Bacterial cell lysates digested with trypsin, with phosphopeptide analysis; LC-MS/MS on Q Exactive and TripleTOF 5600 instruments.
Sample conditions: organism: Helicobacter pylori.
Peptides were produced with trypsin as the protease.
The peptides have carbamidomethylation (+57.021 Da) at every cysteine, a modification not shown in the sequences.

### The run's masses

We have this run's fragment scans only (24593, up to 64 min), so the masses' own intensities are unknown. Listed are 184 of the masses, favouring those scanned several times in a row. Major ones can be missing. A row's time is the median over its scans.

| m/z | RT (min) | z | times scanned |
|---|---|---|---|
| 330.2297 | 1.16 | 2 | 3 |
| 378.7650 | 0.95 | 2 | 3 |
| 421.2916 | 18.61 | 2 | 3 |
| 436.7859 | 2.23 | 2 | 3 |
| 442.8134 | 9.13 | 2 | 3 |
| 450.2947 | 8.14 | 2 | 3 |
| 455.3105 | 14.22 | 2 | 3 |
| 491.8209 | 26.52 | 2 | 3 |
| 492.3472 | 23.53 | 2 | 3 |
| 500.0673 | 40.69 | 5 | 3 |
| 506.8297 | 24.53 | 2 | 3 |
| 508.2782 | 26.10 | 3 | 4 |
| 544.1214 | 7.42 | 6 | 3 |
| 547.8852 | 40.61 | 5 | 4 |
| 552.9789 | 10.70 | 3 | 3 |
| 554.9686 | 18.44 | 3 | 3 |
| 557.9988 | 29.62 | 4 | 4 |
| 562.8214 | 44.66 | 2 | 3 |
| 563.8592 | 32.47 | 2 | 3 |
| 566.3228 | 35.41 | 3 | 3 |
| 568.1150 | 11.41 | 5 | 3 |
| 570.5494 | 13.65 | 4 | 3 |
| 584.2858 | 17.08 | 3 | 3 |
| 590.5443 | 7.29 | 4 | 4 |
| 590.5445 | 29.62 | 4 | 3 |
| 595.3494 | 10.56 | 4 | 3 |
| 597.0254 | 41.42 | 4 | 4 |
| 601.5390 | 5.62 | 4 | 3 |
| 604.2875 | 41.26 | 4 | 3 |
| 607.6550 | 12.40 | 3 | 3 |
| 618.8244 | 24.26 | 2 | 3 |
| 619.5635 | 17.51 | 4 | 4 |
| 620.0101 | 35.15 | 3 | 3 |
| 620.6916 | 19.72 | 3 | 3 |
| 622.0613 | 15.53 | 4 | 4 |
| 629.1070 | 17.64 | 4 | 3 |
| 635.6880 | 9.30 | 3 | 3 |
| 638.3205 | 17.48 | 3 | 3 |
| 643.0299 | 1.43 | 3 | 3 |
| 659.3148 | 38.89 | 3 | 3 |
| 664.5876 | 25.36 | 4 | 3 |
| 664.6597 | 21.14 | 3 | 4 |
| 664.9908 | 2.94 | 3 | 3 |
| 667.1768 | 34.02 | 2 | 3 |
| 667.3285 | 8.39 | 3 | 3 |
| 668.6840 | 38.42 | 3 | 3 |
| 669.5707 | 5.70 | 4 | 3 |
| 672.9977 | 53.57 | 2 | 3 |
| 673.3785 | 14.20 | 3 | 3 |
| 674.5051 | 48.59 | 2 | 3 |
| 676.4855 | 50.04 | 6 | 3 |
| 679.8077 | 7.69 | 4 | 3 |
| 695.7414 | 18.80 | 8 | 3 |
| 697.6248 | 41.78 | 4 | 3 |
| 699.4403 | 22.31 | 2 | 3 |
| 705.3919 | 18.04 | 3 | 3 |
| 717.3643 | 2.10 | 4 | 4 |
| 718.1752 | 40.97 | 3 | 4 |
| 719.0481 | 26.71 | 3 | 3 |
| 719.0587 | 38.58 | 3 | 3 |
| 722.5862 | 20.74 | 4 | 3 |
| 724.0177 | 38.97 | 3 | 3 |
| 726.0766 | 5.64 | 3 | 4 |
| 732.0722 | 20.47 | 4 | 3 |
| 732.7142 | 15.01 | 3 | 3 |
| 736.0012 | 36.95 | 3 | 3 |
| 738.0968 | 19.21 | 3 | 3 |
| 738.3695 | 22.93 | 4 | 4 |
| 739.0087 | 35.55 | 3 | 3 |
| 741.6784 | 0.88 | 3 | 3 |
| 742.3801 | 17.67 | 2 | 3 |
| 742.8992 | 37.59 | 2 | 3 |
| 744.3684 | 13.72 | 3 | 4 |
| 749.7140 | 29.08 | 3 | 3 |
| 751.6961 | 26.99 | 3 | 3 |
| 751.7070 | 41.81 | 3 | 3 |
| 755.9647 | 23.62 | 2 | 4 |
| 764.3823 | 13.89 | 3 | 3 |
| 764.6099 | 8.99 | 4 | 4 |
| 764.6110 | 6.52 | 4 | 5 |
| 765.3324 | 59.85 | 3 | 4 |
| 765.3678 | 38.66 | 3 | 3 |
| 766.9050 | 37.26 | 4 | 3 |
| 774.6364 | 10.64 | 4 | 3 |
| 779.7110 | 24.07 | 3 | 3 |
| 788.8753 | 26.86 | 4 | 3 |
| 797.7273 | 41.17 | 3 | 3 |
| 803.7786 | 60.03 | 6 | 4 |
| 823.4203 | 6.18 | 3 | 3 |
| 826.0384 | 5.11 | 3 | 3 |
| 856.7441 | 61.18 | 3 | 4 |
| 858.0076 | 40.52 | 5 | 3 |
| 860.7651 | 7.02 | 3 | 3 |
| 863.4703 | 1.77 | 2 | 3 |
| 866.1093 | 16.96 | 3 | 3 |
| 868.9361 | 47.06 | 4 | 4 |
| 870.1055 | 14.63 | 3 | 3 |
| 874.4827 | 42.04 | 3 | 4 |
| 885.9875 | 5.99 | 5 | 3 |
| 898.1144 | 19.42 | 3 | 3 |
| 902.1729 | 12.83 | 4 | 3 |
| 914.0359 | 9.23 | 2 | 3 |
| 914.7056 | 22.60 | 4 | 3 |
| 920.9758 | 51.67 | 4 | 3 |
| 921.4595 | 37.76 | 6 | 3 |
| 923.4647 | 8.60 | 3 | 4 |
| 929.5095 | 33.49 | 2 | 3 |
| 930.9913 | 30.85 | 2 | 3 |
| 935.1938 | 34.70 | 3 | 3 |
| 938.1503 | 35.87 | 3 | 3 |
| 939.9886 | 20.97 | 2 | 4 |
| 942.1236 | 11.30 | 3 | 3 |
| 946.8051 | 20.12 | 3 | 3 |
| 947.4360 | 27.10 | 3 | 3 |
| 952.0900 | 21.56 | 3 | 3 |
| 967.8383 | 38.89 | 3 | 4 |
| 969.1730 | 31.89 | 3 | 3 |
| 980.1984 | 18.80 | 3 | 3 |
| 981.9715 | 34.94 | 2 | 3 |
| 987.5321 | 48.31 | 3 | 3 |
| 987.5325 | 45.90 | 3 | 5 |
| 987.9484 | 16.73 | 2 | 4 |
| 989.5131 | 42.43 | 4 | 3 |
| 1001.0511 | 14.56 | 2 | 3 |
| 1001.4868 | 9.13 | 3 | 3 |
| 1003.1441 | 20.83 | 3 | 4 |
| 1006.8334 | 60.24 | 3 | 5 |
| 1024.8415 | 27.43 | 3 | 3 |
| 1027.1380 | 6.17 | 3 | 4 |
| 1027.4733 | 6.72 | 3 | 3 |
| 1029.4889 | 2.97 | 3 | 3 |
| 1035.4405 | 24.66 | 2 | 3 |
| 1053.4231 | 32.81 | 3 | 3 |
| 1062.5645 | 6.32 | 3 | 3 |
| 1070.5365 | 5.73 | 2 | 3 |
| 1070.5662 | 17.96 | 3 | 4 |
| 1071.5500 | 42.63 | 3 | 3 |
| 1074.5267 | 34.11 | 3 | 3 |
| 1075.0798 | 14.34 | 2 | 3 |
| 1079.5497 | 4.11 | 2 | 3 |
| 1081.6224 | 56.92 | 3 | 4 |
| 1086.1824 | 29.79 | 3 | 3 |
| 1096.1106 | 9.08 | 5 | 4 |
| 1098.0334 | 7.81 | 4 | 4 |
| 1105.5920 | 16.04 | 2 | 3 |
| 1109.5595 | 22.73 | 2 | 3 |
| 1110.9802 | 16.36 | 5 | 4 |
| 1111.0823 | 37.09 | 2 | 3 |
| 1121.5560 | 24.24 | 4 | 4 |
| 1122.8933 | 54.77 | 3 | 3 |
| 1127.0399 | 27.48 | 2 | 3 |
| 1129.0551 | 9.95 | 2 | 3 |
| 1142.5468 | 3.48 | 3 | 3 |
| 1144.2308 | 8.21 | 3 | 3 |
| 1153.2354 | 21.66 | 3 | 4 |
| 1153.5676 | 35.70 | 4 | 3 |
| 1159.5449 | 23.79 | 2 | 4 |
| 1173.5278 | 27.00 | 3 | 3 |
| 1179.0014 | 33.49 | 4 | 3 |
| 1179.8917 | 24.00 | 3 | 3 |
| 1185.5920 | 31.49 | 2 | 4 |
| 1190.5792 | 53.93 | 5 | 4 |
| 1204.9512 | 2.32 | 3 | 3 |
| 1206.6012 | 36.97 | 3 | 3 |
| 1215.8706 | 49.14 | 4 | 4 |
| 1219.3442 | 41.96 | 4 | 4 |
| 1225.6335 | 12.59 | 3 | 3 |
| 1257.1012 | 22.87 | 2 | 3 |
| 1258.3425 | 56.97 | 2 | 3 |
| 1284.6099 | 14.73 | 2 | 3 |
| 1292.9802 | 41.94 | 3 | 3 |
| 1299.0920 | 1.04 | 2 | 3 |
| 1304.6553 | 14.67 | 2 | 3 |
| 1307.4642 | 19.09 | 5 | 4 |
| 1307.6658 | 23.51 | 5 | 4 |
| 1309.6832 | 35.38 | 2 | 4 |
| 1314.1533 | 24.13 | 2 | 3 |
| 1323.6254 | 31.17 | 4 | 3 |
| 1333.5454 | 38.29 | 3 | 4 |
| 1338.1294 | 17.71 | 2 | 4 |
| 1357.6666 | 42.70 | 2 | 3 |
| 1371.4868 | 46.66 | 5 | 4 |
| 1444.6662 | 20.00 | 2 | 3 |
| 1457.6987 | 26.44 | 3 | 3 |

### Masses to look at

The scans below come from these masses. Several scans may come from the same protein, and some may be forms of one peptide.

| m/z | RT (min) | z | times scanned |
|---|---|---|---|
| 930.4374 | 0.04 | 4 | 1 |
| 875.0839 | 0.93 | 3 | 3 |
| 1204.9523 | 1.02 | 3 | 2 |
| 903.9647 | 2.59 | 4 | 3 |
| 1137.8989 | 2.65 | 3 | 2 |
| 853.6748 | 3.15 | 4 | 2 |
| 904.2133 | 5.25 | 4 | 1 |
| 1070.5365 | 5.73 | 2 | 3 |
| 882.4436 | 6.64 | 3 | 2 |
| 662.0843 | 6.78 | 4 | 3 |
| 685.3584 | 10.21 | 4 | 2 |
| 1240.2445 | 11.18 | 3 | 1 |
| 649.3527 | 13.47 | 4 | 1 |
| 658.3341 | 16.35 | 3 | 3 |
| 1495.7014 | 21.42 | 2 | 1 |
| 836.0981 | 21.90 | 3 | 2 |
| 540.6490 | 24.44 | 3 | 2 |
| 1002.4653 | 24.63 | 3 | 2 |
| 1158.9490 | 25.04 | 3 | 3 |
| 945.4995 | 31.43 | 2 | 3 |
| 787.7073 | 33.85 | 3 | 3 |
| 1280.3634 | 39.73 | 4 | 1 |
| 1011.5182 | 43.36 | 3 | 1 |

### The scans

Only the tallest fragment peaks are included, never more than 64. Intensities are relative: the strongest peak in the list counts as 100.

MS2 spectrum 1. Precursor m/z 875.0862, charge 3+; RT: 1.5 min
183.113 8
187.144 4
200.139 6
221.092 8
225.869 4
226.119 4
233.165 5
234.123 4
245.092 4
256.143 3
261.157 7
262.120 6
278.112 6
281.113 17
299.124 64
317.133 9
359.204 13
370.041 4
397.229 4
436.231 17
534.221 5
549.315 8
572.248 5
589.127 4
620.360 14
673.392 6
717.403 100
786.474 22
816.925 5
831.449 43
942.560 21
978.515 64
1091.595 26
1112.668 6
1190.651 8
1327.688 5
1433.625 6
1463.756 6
Identified fragments: 436.23 (y3), 549.32 (y4), 620.36 (y5), 717.40 (y6), 359.20 (y6^2), 831.45 (y7), 978.52 (y8), 1091.60 (y9), 1190.65 (y10), 1463.76 (y13), 534.22 (b5), 221.09 (int GY), 233.17 (int LF-CO), 234.12 (int NF-CO), 261.16 (int LF), 262.12 (int NF), 278.11 (int GYG)
Peptide: GSQNFMFGYGAGTDVLFNPAIFNR
How sure: 90%
From: Outer membrane protein HorB putative signal peptide (NCTC13338_01377, A0A377ISC8)

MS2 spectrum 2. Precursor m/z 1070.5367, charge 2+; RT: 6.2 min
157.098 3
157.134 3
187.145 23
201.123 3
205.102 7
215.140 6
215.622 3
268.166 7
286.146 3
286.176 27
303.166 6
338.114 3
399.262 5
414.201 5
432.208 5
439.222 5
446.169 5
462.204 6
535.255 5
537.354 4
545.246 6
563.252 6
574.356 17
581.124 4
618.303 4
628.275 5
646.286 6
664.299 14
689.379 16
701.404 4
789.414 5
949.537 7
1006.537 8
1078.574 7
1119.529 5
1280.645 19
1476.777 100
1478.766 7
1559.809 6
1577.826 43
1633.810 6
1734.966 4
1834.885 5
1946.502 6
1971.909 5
Identified fragments: 574.36 (y5), 689.38 (y6), 949.54 (y8), 1078.57 (y9), 1280.65 (y11), 1476.78 (y13), 1577.83 (y14), 789.41 (y14^2), 563.25 (b6), 664.30 (b7), 1559.81 (y14-H2O), 446.17 (b5-H2O), 545.25 (b6-H2O), 646.29 (b7-H2O), 205.10 (a2), 535.26 (a6), 157.10 (int GV), 201.12 (int VT), 268.17 (int PVA)
Peptide: TMSSGVTPVAMEFLDNLSIK
How sure: 90%
From: Glycolate oxidase subunit GlcD (B0X56_02965, A0ABD6QXW4)

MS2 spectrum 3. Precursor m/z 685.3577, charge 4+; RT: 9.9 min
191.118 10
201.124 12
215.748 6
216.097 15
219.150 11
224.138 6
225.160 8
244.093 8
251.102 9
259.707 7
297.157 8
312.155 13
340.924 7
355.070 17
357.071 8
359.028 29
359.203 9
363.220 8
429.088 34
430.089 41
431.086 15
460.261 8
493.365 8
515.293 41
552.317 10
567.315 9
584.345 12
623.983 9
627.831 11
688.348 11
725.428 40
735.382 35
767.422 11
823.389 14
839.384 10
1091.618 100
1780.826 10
Identified fragments: 767.42 (y6), 1091.62 (y9), 627.83 (y10^2), 735.38 (y12^2), 839.38 (b7), 201.12 (a2)
Peptide: LDQYYGVLAFVTNYPNLYDTLKK
How sure: 60%
From: Peptidase (AA977_02435, A0A1A9HDN1), if the peptide is right

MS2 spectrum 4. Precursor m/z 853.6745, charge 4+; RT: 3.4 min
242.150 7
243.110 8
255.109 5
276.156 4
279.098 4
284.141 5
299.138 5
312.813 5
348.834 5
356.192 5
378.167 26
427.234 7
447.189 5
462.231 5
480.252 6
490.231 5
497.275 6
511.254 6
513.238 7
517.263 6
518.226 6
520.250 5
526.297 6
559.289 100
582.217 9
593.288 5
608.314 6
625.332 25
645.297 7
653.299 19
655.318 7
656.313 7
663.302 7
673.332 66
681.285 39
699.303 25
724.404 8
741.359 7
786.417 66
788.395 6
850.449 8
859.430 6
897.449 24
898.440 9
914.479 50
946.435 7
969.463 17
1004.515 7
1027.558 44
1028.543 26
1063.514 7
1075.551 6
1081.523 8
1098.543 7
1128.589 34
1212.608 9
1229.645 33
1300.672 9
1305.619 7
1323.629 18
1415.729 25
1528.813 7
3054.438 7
Identified fragments: 276.16 (y2), 462.23 (y3), 559.29 (y4), 673.33 (y5), 786.42 (y6), 914.48 (y7), 1027.56 (y8), 1128.59 (y9), 1229.65 (y10), 1300.67 (y11), 1415.73 (y12), 1528.81 (y13), 378.17 (b3), 699.30 (b6), 1081.52 (b10), 1323.63 (b12), 655.32 (y5-H2O), 656.31 (y5-NH3), 897.45 (y7-NH3), 1212.61 (y10-NH3), 681.29 (b6-H2O), 1063.51 (b10-H2O), 1305.62 (b12-H2O), 242.15 (int LQ), 243.11 (int NQ), 279.10 (int DY), 284.14 (int PW), 356.19 (int LNQ), 427.23 (int ALNQ), 447.19 (int MSLD), 497.28 (int PTALN), 625.33 (int PTALNQ)
Peptide: VDYYGTPTALNQVGSVMSLDATTLQINPWEK
How sure: 99%
From: a variant or close relative of Ribosome-recycling factor (frr, A0A7K1P0L6)

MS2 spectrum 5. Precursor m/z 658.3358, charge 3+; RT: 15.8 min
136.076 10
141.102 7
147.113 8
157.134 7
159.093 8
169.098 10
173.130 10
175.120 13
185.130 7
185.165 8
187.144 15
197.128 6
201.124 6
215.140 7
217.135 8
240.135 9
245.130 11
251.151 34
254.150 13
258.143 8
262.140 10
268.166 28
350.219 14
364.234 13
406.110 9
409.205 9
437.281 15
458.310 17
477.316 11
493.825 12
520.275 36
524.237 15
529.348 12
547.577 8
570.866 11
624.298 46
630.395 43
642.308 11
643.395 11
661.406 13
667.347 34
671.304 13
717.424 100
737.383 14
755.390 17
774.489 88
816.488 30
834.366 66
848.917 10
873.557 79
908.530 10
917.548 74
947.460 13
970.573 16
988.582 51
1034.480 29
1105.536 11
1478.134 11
Identified fragments: 147.11 (y1), 262.14 (y2), 409.21 (y3), 524.24 (y4), 671.30 (y5), 834.37 (y6), 947.46 (y7), 1034.48 (y8), 1105.54 (y9), 169.10 (b2), 268.17 (b3), 642.31 (b7), 755.39 (b8), 624.30 (b7-H2O), 737.38 (b8-H2O), 141.10 (a2), 136.08 (imm(Y))
Peptide: PAVESGTIIASIYFDFDK
How sure: 99%
From: Outer membrane protein Omp18 (HK440_06255, A0A2T6R3Y4)

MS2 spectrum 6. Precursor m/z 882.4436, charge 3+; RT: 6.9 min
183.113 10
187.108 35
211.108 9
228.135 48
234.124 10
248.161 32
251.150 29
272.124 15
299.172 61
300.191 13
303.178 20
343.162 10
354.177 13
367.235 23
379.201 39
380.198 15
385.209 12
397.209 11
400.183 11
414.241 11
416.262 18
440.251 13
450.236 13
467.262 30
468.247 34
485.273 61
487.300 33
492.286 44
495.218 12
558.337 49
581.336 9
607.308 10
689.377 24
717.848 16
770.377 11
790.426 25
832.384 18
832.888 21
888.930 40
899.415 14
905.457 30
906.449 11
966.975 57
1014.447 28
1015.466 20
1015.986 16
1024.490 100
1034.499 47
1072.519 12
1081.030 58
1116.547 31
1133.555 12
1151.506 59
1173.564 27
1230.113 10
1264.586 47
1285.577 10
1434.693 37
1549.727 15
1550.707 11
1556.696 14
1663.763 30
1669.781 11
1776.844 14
Identified fragments: 248.16 (y2), 379.20 (y3), 492.29 (y4), 607.31 (y5), 770.38 (y6), 899.42 (y7), 1014.45 (y8), 1151.51 (y9), 1264.59 (y10), 1434.69 (y12), 717.85 (y12^2), 1549.73 (y13), 1663.76 (y14), 832.38 (y14^2), 1776.84 (y15), 888.93 (y15^2), 966.98 (y17^2), 1024.49 (y18^2), 1081.03 (y19^2), 1116.55 (y20^2), 1173.56 (y21^2), 1230.11 (y22^2), 187.11 (b2), 300.19 (b3), 485.27 (b5), 1072.52 (y19-NH3^2), 397.21 (b4-NH3), 467.26 (b5-H2O), 468.25 (b5-NH3), 581.34 (b6-NH3), 228.14 (int LN), 251.15 (int IH), 272.12 (int DGV), 299.17 (int LNA), 343.16 (int IND), 385.21 (int IDGV), 400.18 (int INDG), 495.22 (int IHDE), 832.89 (y14^2+i)
Peptide: SVLNAIDGVINDGIIHDEYDIMTK
How sure: 99%
From: Restriction endonuclease (RGC63_06625, A0AAW9KDU4)

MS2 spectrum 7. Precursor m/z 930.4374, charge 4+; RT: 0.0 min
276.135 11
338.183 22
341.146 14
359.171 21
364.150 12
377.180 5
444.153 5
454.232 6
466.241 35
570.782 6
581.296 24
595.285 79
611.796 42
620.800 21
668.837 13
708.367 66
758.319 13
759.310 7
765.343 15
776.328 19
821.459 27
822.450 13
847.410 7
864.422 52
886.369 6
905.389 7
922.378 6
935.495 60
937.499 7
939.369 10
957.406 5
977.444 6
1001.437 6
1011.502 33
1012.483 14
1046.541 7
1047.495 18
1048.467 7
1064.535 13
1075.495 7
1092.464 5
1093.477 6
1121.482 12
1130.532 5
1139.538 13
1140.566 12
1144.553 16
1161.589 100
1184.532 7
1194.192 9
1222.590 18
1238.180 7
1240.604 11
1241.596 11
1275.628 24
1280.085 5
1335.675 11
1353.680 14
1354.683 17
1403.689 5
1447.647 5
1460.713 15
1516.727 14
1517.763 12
Identified fragments: 338.18 (y2), 466.24 (y3), 595.29 (y4), 708.37 (y5), 821.46 (y6), 935.50 (y7), 1064.54 (y8), 1161.59 (y9), 581.30 (y9^2), 1275.63 (y10), 1403.69 (y11), 1460.71 (y12), 765.34 (b7), 864.42 (b8), 1139.54 (b10), 1240.60 (b11), 620.80 (b11^2), 1353.68 (b12), 1516.73 (b13), 1144.55 (y9-NH3), 1093.48 (y18-NH3^2), 1222.59 (b11-H2O), 611.80 (b11-H2O^2), 1335.68 (b12-H2O), 668.84 (b12-NH3^2), 1121.48 (b19-NH3^2), 276.14 (int FQ), 341.15 (int NPE), 359.17 (int FQT-H2O), 364.15 (int YEA), 377.18 (int FQT), 454.23 (int PENL), 1354.68 (b12+i)
Peptide: IGVHDNEVFQTLYYEAM[Oxidation]MTGQNPENLIEQYR
How sure: 50%
Could also be: IGVHDNEVFQTLYYEAMM[Oxidation]TGQNPENLIEQYR (confidence 45%)
From: Trigger factor (tig, P56420)

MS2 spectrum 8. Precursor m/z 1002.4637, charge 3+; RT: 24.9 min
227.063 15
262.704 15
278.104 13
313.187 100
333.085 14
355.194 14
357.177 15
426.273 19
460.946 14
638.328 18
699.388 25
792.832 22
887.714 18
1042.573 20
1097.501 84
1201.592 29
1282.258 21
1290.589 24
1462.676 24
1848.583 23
Identified fragments: 699.39 (y6), 1201.59 (y10), 1290.59 (y21^2), 313.19 (b3), 426.27 (b4), 357.18 (int QID)
Peptide: IAQIDNEIDCCIVEMCQTLSHSLQK
How sure: 60%
From: Endonuclease MutS2 (mutS2, A0AAE7DUL3), if the peptide is right

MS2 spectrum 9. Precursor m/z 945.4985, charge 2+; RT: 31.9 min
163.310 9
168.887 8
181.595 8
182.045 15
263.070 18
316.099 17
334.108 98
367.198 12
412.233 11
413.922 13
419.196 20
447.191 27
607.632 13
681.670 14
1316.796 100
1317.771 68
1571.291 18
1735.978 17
Identified fragments: 263.07 (b2), 334.11 (b3), 447.19 (b4), 316.10 (b3-H2O), 419.20 (a4)
Peptide: M[Oxidation]DALTTPSNWQRVKVK
How sure: 60%
From: Restriction endonuclease subunit S (C2R92_03515, A0A2T6STW3), if the peptide is right

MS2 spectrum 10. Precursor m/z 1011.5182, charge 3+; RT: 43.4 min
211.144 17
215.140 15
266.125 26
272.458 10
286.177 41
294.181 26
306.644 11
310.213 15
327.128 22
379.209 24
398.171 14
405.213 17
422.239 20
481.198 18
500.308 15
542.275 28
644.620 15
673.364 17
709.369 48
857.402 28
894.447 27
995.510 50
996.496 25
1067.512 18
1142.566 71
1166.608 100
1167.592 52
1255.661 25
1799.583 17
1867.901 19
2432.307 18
Identified fragments: 294.18 (y2), 422.24 (y3), 709.37 (y6), 894.45 (y8), 995.51 (y9), 1142.57 (y10), 1255.66 (y11), 266.13 (b3), 379.21 (b4), 542.28 (b5), 857.40 (b8), 1166.61 (b11), 405.21 (y3-NH3), 211.14 (int PL), 215.14 (int TL), 286.18 (int ATL), 310.21 (int PLV), 327.13 (int PND), 398.17 (int PNDA)
Peptide: GHAIYPSMPLVPNDATLLFTNAGMVQFK
How sure: 90%
From: a variant or close relative of Alanine--tRNA ligase (alaS, Q9ZJY5)

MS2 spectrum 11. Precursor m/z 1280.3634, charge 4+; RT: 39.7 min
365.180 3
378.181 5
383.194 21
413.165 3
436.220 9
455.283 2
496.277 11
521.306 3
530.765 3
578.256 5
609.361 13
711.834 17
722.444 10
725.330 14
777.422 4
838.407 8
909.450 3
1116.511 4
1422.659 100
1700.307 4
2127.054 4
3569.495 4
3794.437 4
Identified fragments: no ion series assigned
Peptide: not identified

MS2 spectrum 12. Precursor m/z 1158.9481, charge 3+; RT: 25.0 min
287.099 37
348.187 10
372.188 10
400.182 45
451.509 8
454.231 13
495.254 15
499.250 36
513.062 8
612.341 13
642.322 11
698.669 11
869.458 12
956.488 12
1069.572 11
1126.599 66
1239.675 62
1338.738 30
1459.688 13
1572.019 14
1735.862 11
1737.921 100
Identified fragments: 869.46 (y15^2), 1737.92 (b16), 1069.57 (b19-H2O^2)
Peptide: ILIGLFLSFLSM[Oxidation]EAGERVYAIFNVQAVQDSK
How sure: 60%
From: Efflux transporter periplasmic adaptor subunit (C2R92_08160, A0A2T6SKH9), if the peptide is right

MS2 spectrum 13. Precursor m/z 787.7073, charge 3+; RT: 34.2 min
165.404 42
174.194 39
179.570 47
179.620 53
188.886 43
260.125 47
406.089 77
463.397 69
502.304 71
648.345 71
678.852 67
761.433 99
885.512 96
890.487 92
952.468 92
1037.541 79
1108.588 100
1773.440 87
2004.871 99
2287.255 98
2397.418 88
Identified fragments: no ion series assigned
Peptide: unassigned

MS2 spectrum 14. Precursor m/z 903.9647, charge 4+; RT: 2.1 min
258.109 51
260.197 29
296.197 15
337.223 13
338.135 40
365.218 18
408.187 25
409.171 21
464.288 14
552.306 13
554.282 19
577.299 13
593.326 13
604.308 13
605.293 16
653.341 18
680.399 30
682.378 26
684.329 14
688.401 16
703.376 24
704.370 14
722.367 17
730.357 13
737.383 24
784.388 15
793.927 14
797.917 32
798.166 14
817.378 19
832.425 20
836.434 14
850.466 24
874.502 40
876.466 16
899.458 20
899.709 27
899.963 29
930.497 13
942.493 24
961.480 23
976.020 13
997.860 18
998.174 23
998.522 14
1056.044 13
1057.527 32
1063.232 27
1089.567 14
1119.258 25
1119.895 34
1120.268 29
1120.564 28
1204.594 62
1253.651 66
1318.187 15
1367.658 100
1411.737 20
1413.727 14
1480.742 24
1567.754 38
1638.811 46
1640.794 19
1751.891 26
Identified fragments: 260.20 (y2), 552.31 (y4), 680.40 (y5), 942.49 (y7), 1057.53 (y8), 1204.59 (y9), 1367.66 (y10), 684.33 (y10^2), 1480.74 (y11), 1567.75 (y12), 784.39 (y12^2), 1638.81 (y13), 1751.89 (y14), 1253.65 (y22^2), 997.86 (y26^3), 1063.23 (y28^3), 1119.26 (y30^3), 258.11 (b2), 554.28 (b10^2), 338.14 (b3-NH3), 408.19 (b4-H2O), 409.17 (b4-NH3), 604.31 (b6-H2O), 605.29 (b6-NH3), 703.38 (b7-H2O), 704.37 (b7-NH3), 832.43 (b8-H2O), 961.48 (b9-H2O), 1089.57 (b10-H2O), 899.46 (precursor-H2O^4), 899.71 (precursor-NH3^4), 296.20 (int PVV), 365.22 (int PAPV), 464.29 (int PAPVV), 682.38 (int PVVEEK), 899.96 (precursor-NH3^4+i)
Peptide: QEPAPVVEEKPAVESGTIIASIYFDFDKYEIK
How sure: 90%
From: Outer membrane protein Omp18 (HK440_06255, A0A2T6R3Y4)

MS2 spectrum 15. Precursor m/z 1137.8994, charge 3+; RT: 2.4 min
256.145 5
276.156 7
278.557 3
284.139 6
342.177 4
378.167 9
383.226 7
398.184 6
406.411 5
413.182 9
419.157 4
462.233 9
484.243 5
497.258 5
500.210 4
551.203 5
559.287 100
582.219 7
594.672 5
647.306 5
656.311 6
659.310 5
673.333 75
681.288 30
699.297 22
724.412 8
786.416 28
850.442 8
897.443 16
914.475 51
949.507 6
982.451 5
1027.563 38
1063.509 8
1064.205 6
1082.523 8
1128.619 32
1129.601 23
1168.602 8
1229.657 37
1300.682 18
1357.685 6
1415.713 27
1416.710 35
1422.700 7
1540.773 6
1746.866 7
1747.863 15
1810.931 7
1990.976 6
Same neutral mass as scan 4, in a different charge state. The peaks in common include scan 4's y4, y5, y6, y7, y8, y10, y11 and y12.
Identified fragments: 276.16 (y2), 462.23 (y3), 559.29 (y4), 673.33 (y5), 786.42 (y6), 914.48 (y7), 1027.56 (y8), 1128.62 (y9), 1229.66 (y10), 1300.68 (y11), 1415.71 (y12), 1746.87 (y15), 378.17 (b3), 699.30 (b6), 1422.70 (b13), 656.31 (y5-NH3), 897.44 (y7-NH3), 681.29 (b6-H2O), 1063.51 (b10-H2O), 256.15 (int PW-CO), 284.14 (int PW), 342.18 (int NQV), 398.18 (int NPW), 413.18 (int PWE), 1416.71 (y12+i)
Peptide: VDYYGTPTALNQVGSVMSLDATTLQINPWEK
How sure: 99%
From: a variant or close relative of Ribosome-recycling factor (frr, A0A7K1P0L6)

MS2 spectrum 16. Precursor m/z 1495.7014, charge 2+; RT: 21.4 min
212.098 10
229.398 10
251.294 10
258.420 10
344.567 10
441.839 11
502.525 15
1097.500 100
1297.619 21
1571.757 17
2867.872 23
Identified fragments: 1097.50 (y9), 1297.62 (y11)
Peptide: EDAESYLGESVTEAVITVPAYFNDSQR
How sure: 60%
From: Chaperone protein DnaK (dnaK, P55994), if the peptide is right

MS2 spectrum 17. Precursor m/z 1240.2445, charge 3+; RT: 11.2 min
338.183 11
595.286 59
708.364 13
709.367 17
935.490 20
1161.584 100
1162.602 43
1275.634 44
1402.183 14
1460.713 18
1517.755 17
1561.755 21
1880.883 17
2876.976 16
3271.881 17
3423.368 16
Identified fragments: 338.18 (y2), 595.29 (y4), 708.36 (y5), 935.49 (y7), 1161.58 (y9), 1275.63 (y10), 1460.71 (y12), 1561.76 (y13)
Peptide: IGVHDNEVFQTLYYEAM[Oxidation]MTGQNPENLIEQYR
How sure: 45%
Could also be: IGVHDNEVFQTLYYEAMM[Oxidation]TGQNPENLIEQYR (confidence 40%)
From: Trigger factor (tig, P56420)

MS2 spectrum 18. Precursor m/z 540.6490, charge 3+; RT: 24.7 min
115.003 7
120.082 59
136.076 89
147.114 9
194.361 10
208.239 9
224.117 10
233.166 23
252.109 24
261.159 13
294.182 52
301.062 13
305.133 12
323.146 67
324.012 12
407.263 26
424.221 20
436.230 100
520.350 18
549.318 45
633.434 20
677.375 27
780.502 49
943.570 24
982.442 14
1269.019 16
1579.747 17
Identified fragments: 147.11 (y1), 294.18 (y2), 407.26 (y3), 520.35 (y4), 633.43 (y5), 780.50 (y6), 943.57 (y7), 252.11 (b2), 323.15 (b3), 436.23 (b4), 549.32 (b5), 677.38 (b6), 305.13 (b3-H2O), 224.12 (a2), 233.17 (int FL-CO), 261.16 (int FL), 424.22 (int YFL), 120.08 (imm(F)), 136.08 (imm(Y))
Peptide: NHALLQYFLIIFK
How sure: 99%
From: Probable septum site-determining protein MinC (minC, O25693)

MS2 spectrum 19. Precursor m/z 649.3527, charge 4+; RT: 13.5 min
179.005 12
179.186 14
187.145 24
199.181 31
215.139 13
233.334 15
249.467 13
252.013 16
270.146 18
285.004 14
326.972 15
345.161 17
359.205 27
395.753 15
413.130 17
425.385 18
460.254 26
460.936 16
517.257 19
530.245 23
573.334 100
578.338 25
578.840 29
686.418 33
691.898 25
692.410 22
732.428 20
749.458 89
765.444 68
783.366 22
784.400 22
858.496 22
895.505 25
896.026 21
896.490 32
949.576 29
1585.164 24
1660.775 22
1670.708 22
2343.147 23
Identified fragments: 578.34 (y10^2), 691.90 (y12^2), 765.44 (y13^2), 895.51 (y15^2), 345.16 (b3), 530.25 (b5), 784.40 (b20^3), 578.84 (y10^2+i)
Peptide: MNVANFQFLFNLGLRMNLARPK
How sure: 90%
From: SabA N-terminal extracellular adhesion domain-containing protein (BB451_04060, A0AB73QFC4)

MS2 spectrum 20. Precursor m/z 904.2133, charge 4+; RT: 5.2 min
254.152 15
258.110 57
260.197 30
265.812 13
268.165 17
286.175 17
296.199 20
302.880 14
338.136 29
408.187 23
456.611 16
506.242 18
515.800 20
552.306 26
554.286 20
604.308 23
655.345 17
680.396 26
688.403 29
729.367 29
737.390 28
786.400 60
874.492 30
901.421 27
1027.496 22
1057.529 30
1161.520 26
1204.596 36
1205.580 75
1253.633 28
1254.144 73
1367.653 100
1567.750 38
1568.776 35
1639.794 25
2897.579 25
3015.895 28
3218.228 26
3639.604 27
Identified fragments: 260.20 (y2), 552.31 (y4), 680.40 (y5), 265.81 (y6^3), 1057.53 (y8), 1204.60 (y9), 1367.65 (y10), 1567.75 (y12), 1253.63 (y22^2), 258.11 (b2), 554.29 (b10^2), 338.14 (b3-NH3), 408.19 (b4-H2O), 604.31 (b6-H2O), 268.17 (int APV), 296.20 (int PVV), 1254.14 (y22^2+i)
Peptide: QEPAPVVEEKPAVESGTIIASIYFDFDKYEIK as its M+1 isotope
How sure: 75%
Could also be: EEPAPVVEEKPAVESGTIIASIYFDFDKYEIK (confidence 10%)
From: Outer membrane protein Omp18 (HK440_06255, A0A2T6R3Y4), if the peptide is right

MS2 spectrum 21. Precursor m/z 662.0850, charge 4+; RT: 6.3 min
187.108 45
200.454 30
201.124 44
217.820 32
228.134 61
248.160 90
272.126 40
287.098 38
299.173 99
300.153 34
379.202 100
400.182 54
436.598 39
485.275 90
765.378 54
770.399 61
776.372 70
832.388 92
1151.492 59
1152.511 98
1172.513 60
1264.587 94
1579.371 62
The same neutral mass as scan 6, in a different charge state. Recurring here: that scan's b2, b5, y2, y3, y9, y10 and y14^2.
Identified fragments: 248.16 (y2), 379.20 (y3), 1151.49 (y9), 1264.59 (y10), 832.39 (y14^2), 187.11 (b2), 485.28 (b5), 770.40 (b8), 228.13 (int LN), 272.13 (int DGV), 287.10 (int NDG), 299.17 (int LNA), 300.15 (int AID), 400.18 (int INDG)
Peptide: SVLNAIDGVINDGIIHDEYDIMTK
How sure: 90%
From: Restriction endonuclease (RGC63_06625, A0AAW9KDU4)

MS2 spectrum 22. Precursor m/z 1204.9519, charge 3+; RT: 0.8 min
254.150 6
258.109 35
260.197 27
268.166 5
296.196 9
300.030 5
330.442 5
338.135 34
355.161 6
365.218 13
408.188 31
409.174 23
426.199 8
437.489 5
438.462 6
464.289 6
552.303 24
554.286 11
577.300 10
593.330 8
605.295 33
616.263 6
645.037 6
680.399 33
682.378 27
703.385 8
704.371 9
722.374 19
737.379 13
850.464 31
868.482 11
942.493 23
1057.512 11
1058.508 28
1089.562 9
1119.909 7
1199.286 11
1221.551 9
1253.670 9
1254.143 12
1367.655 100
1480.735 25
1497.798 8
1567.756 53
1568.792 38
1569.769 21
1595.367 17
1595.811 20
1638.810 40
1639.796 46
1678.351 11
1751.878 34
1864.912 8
Same neutral mass as scan 14, at another charge. The peaks in common include that scan's y5, y7, y8, y10, y11, y12, y13 and y14.
Identified fragments: 260.20 (y2), 552.30 (y4), 680.40 (y5), 942.49 (y7), 1057.51 (y8), 1367.66 (y10), 1480.74 (y11), 1567.76 (y12), 1638.81 (y13), 1751.88 (y14), 1678.35 (y30^2), 258.11 (b2), 355.16 (b3), 426.20 (b4), 554.29 (b10^2), 338.14 (b3-NH3), 408.19 (b4-H2O), 409.17 (b4-NH3), 605.30 (b6-NH3), 703.39 (b7-H2O), 704.37 (b7-NH3), 1089.56 (b10-H2O), 1199.29 (precursor-NH3^3), 268.17 (int APV), 296.20 (int PVV), 365.22 (int PAPV), 464.29 (int PAPVV), 593.33 (int PAPVVE), 682.38 (int PVVEEK)
Peptide: QEPAPVVEEKPAVESGTIIASIYFDFDKYEIK
How sure: 90%
From: Outer membrane protein Omp18 (HK440_06255, A0A2T6R3Y4)

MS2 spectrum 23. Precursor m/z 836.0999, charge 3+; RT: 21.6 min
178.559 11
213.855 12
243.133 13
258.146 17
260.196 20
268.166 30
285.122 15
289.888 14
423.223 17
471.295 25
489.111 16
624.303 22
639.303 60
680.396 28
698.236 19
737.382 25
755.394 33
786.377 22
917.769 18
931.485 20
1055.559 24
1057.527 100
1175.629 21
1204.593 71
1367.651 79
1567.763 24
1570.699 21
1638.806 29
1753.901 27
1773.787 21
Relative to scan 5, the neutral mass is about 533.29 Da heavier. Shared peaks include scan 5's b3 and b8. Shifted by that mass: that scan's y1 to 680.40 (y5 here), y4 to 1057.53 (y8 here), y5 to 1204.59 (y9 here), y6 to 1367.65 (y10 here), y8 to 1567.76 (y12 here).
Identified fragments: 260.20 (y2), 680.40 (y5), 1057.53 (y8), 1204.59 (y9), 1367.65 (y10), 1567.76 (y12), 1638.81 (y13), 1055.56 (y18^2), 268.17 (b3), 755.39 (b8), 624.30 (b7-H2O), 737.38 (b8-H2O), 243.13 (int EI)
Peptide: PAVESGTIIASIYFDFDKYEIK
How sure: 90%
From: Outer membrane protein Omp18 (HK440_06255, A0A2T6R3Y4)

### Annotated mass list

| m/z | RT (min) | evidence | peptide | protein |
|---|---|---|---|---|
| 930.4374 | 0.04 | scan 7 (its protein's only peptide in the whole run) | IGVHDNEVFQTLYYEAM[Oxidation]MTGQNPENLIEQYR (site uncertain) | tig (rests on one peptide) |
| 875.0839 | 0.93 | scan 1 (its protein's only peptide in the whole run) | GSQNFMFGYGAGTDVLFNPAIFNR | Outer membrane protein HorB putative signal peptide (A0A377ISC8) (rests on one peptide) |
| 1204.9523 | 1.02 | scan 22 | QEPAPVVEEKPAVESGTIIASIYFDFDKYEIK | Outer membrane protein Omp18 (A0A2T6R3Y4) |
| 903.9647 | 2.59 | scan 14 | QEPAPVVEEKPAVESGTIIASIYFDFDKYEIK | Outer membrane protein Omp18 (A0A2T6R3Y4) |
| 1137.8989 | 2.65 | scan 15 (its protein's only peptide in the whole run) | VDYYGTPTALNQVGSVMSLDATTLQINPWEK | a variant or close relative of frr (rests on one peptide) |
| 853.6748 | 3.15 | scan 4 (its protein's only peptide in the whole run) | VDYYGTPTALNQVGSVMSLDATTLQINPWEK | a variant or close relative of frr (rests on one peptide) |
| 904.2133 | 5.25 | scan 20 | QEPAPVVEEKPAVESGTIIASIYFDFDKYEIK as its M+1 isotope (uncertain) | Outer membrane protein Omp18 (A0A2T6R3Y4), if the peptide is right |
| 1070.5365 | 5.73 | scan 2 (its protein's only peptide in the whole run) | TMSSGVTPVAMEFLDNLSIK | Glycolate oxidase subunit GlcD (A0ABD6QXW4) (rests on one peptide) |
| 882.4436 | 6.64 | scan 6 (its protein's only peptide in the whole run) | SVLNAIDGVINDGIIHDEYDIMTK | Restriction endonuclease (A0AAW9KDU4) (rests on one peptide) |
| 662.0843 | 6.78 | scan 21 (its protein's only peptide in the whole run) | SVLNAIDGVINDGIIHDEYDIMTK | Restriction endonuclease (A0AAW9KDU4) (rests on one peptide) |
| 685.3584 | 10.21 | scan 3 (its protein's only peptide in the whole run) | LDQYYGVLAFVTNYPNLYDTLKK (uncertain) | Peptidase (A0A1A9HDN1), if the peptide is right (rests on one peptide) |
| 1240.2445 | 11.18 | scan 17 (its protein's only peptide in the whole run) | IGVHDNEVFQTLYYEAM[Oxidation]MTGQNPENLIEQYR (site uncertain) | tig (rests on one peptide) |
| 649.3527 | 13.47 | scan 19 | MNVANFQFLFNLGLRMNLARPK | SabA N-terminal extracellular adhesion domain-containing protein (A0AB73QFC4) |
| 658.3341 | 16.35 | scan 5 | PAVESGTIIASIYFDFDK | Outer membrane protein Omp18 (A0A2T6R3Y4) |
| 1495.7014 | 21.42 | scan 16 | EDAESYLGESVTEAVITVPAYFNDSQR (uncertain) | dnaK, if the peptide is right |
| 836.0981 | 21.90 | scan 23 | PAVESGTIIASIYFDFDKYEIK | Outer membrane protein Omp18 (A0A2T6R3Y4) |
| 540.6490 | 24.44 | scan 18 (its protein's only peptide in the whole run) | NHALLQYFLIIFK | minC (rests on one peptide) |
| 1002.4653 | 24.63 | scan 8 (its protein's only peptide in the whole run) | IAQIDNEIDCCIVEMCQTLSHSLQK (uncertain) | mutS2, if the peptide is right (rests on one peptide) |
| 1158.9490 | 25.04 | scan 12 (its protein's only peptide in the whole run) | ILIGLFLSFLSM[Oxidation]EAGERVYAIFNVQAVQDSK (uncertain) | Efflux transporter periplasmic adaptor subunit (A0A2T6SKH9), if the peptide is right (rests on one peptide) |
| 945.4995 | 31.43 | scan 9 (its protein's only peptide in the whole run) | M[Oxidation]DALTTPSNWQRVKVK (uncertain) | Restriction endonuclease subunit S (A0A2T6STW3), if the peptide is right (rests on one peptide) |
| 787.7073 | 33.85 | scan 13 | unknown | - |
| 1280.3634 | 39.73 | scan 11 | unknown | - |
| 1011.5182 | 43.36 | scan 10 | GHAIYPSMPLVPNDATLLFTNAGMVQFK | a variant or close relative of alaS |

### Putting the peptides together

- Scans 5, 14, 22 and 23: 3 peptides of Outer membrane protein Omp18 (HK440_06255, A0A2T6R3Y4). These scans cover residues 55-86 of its 179 residues. Scan 20 may belong here too.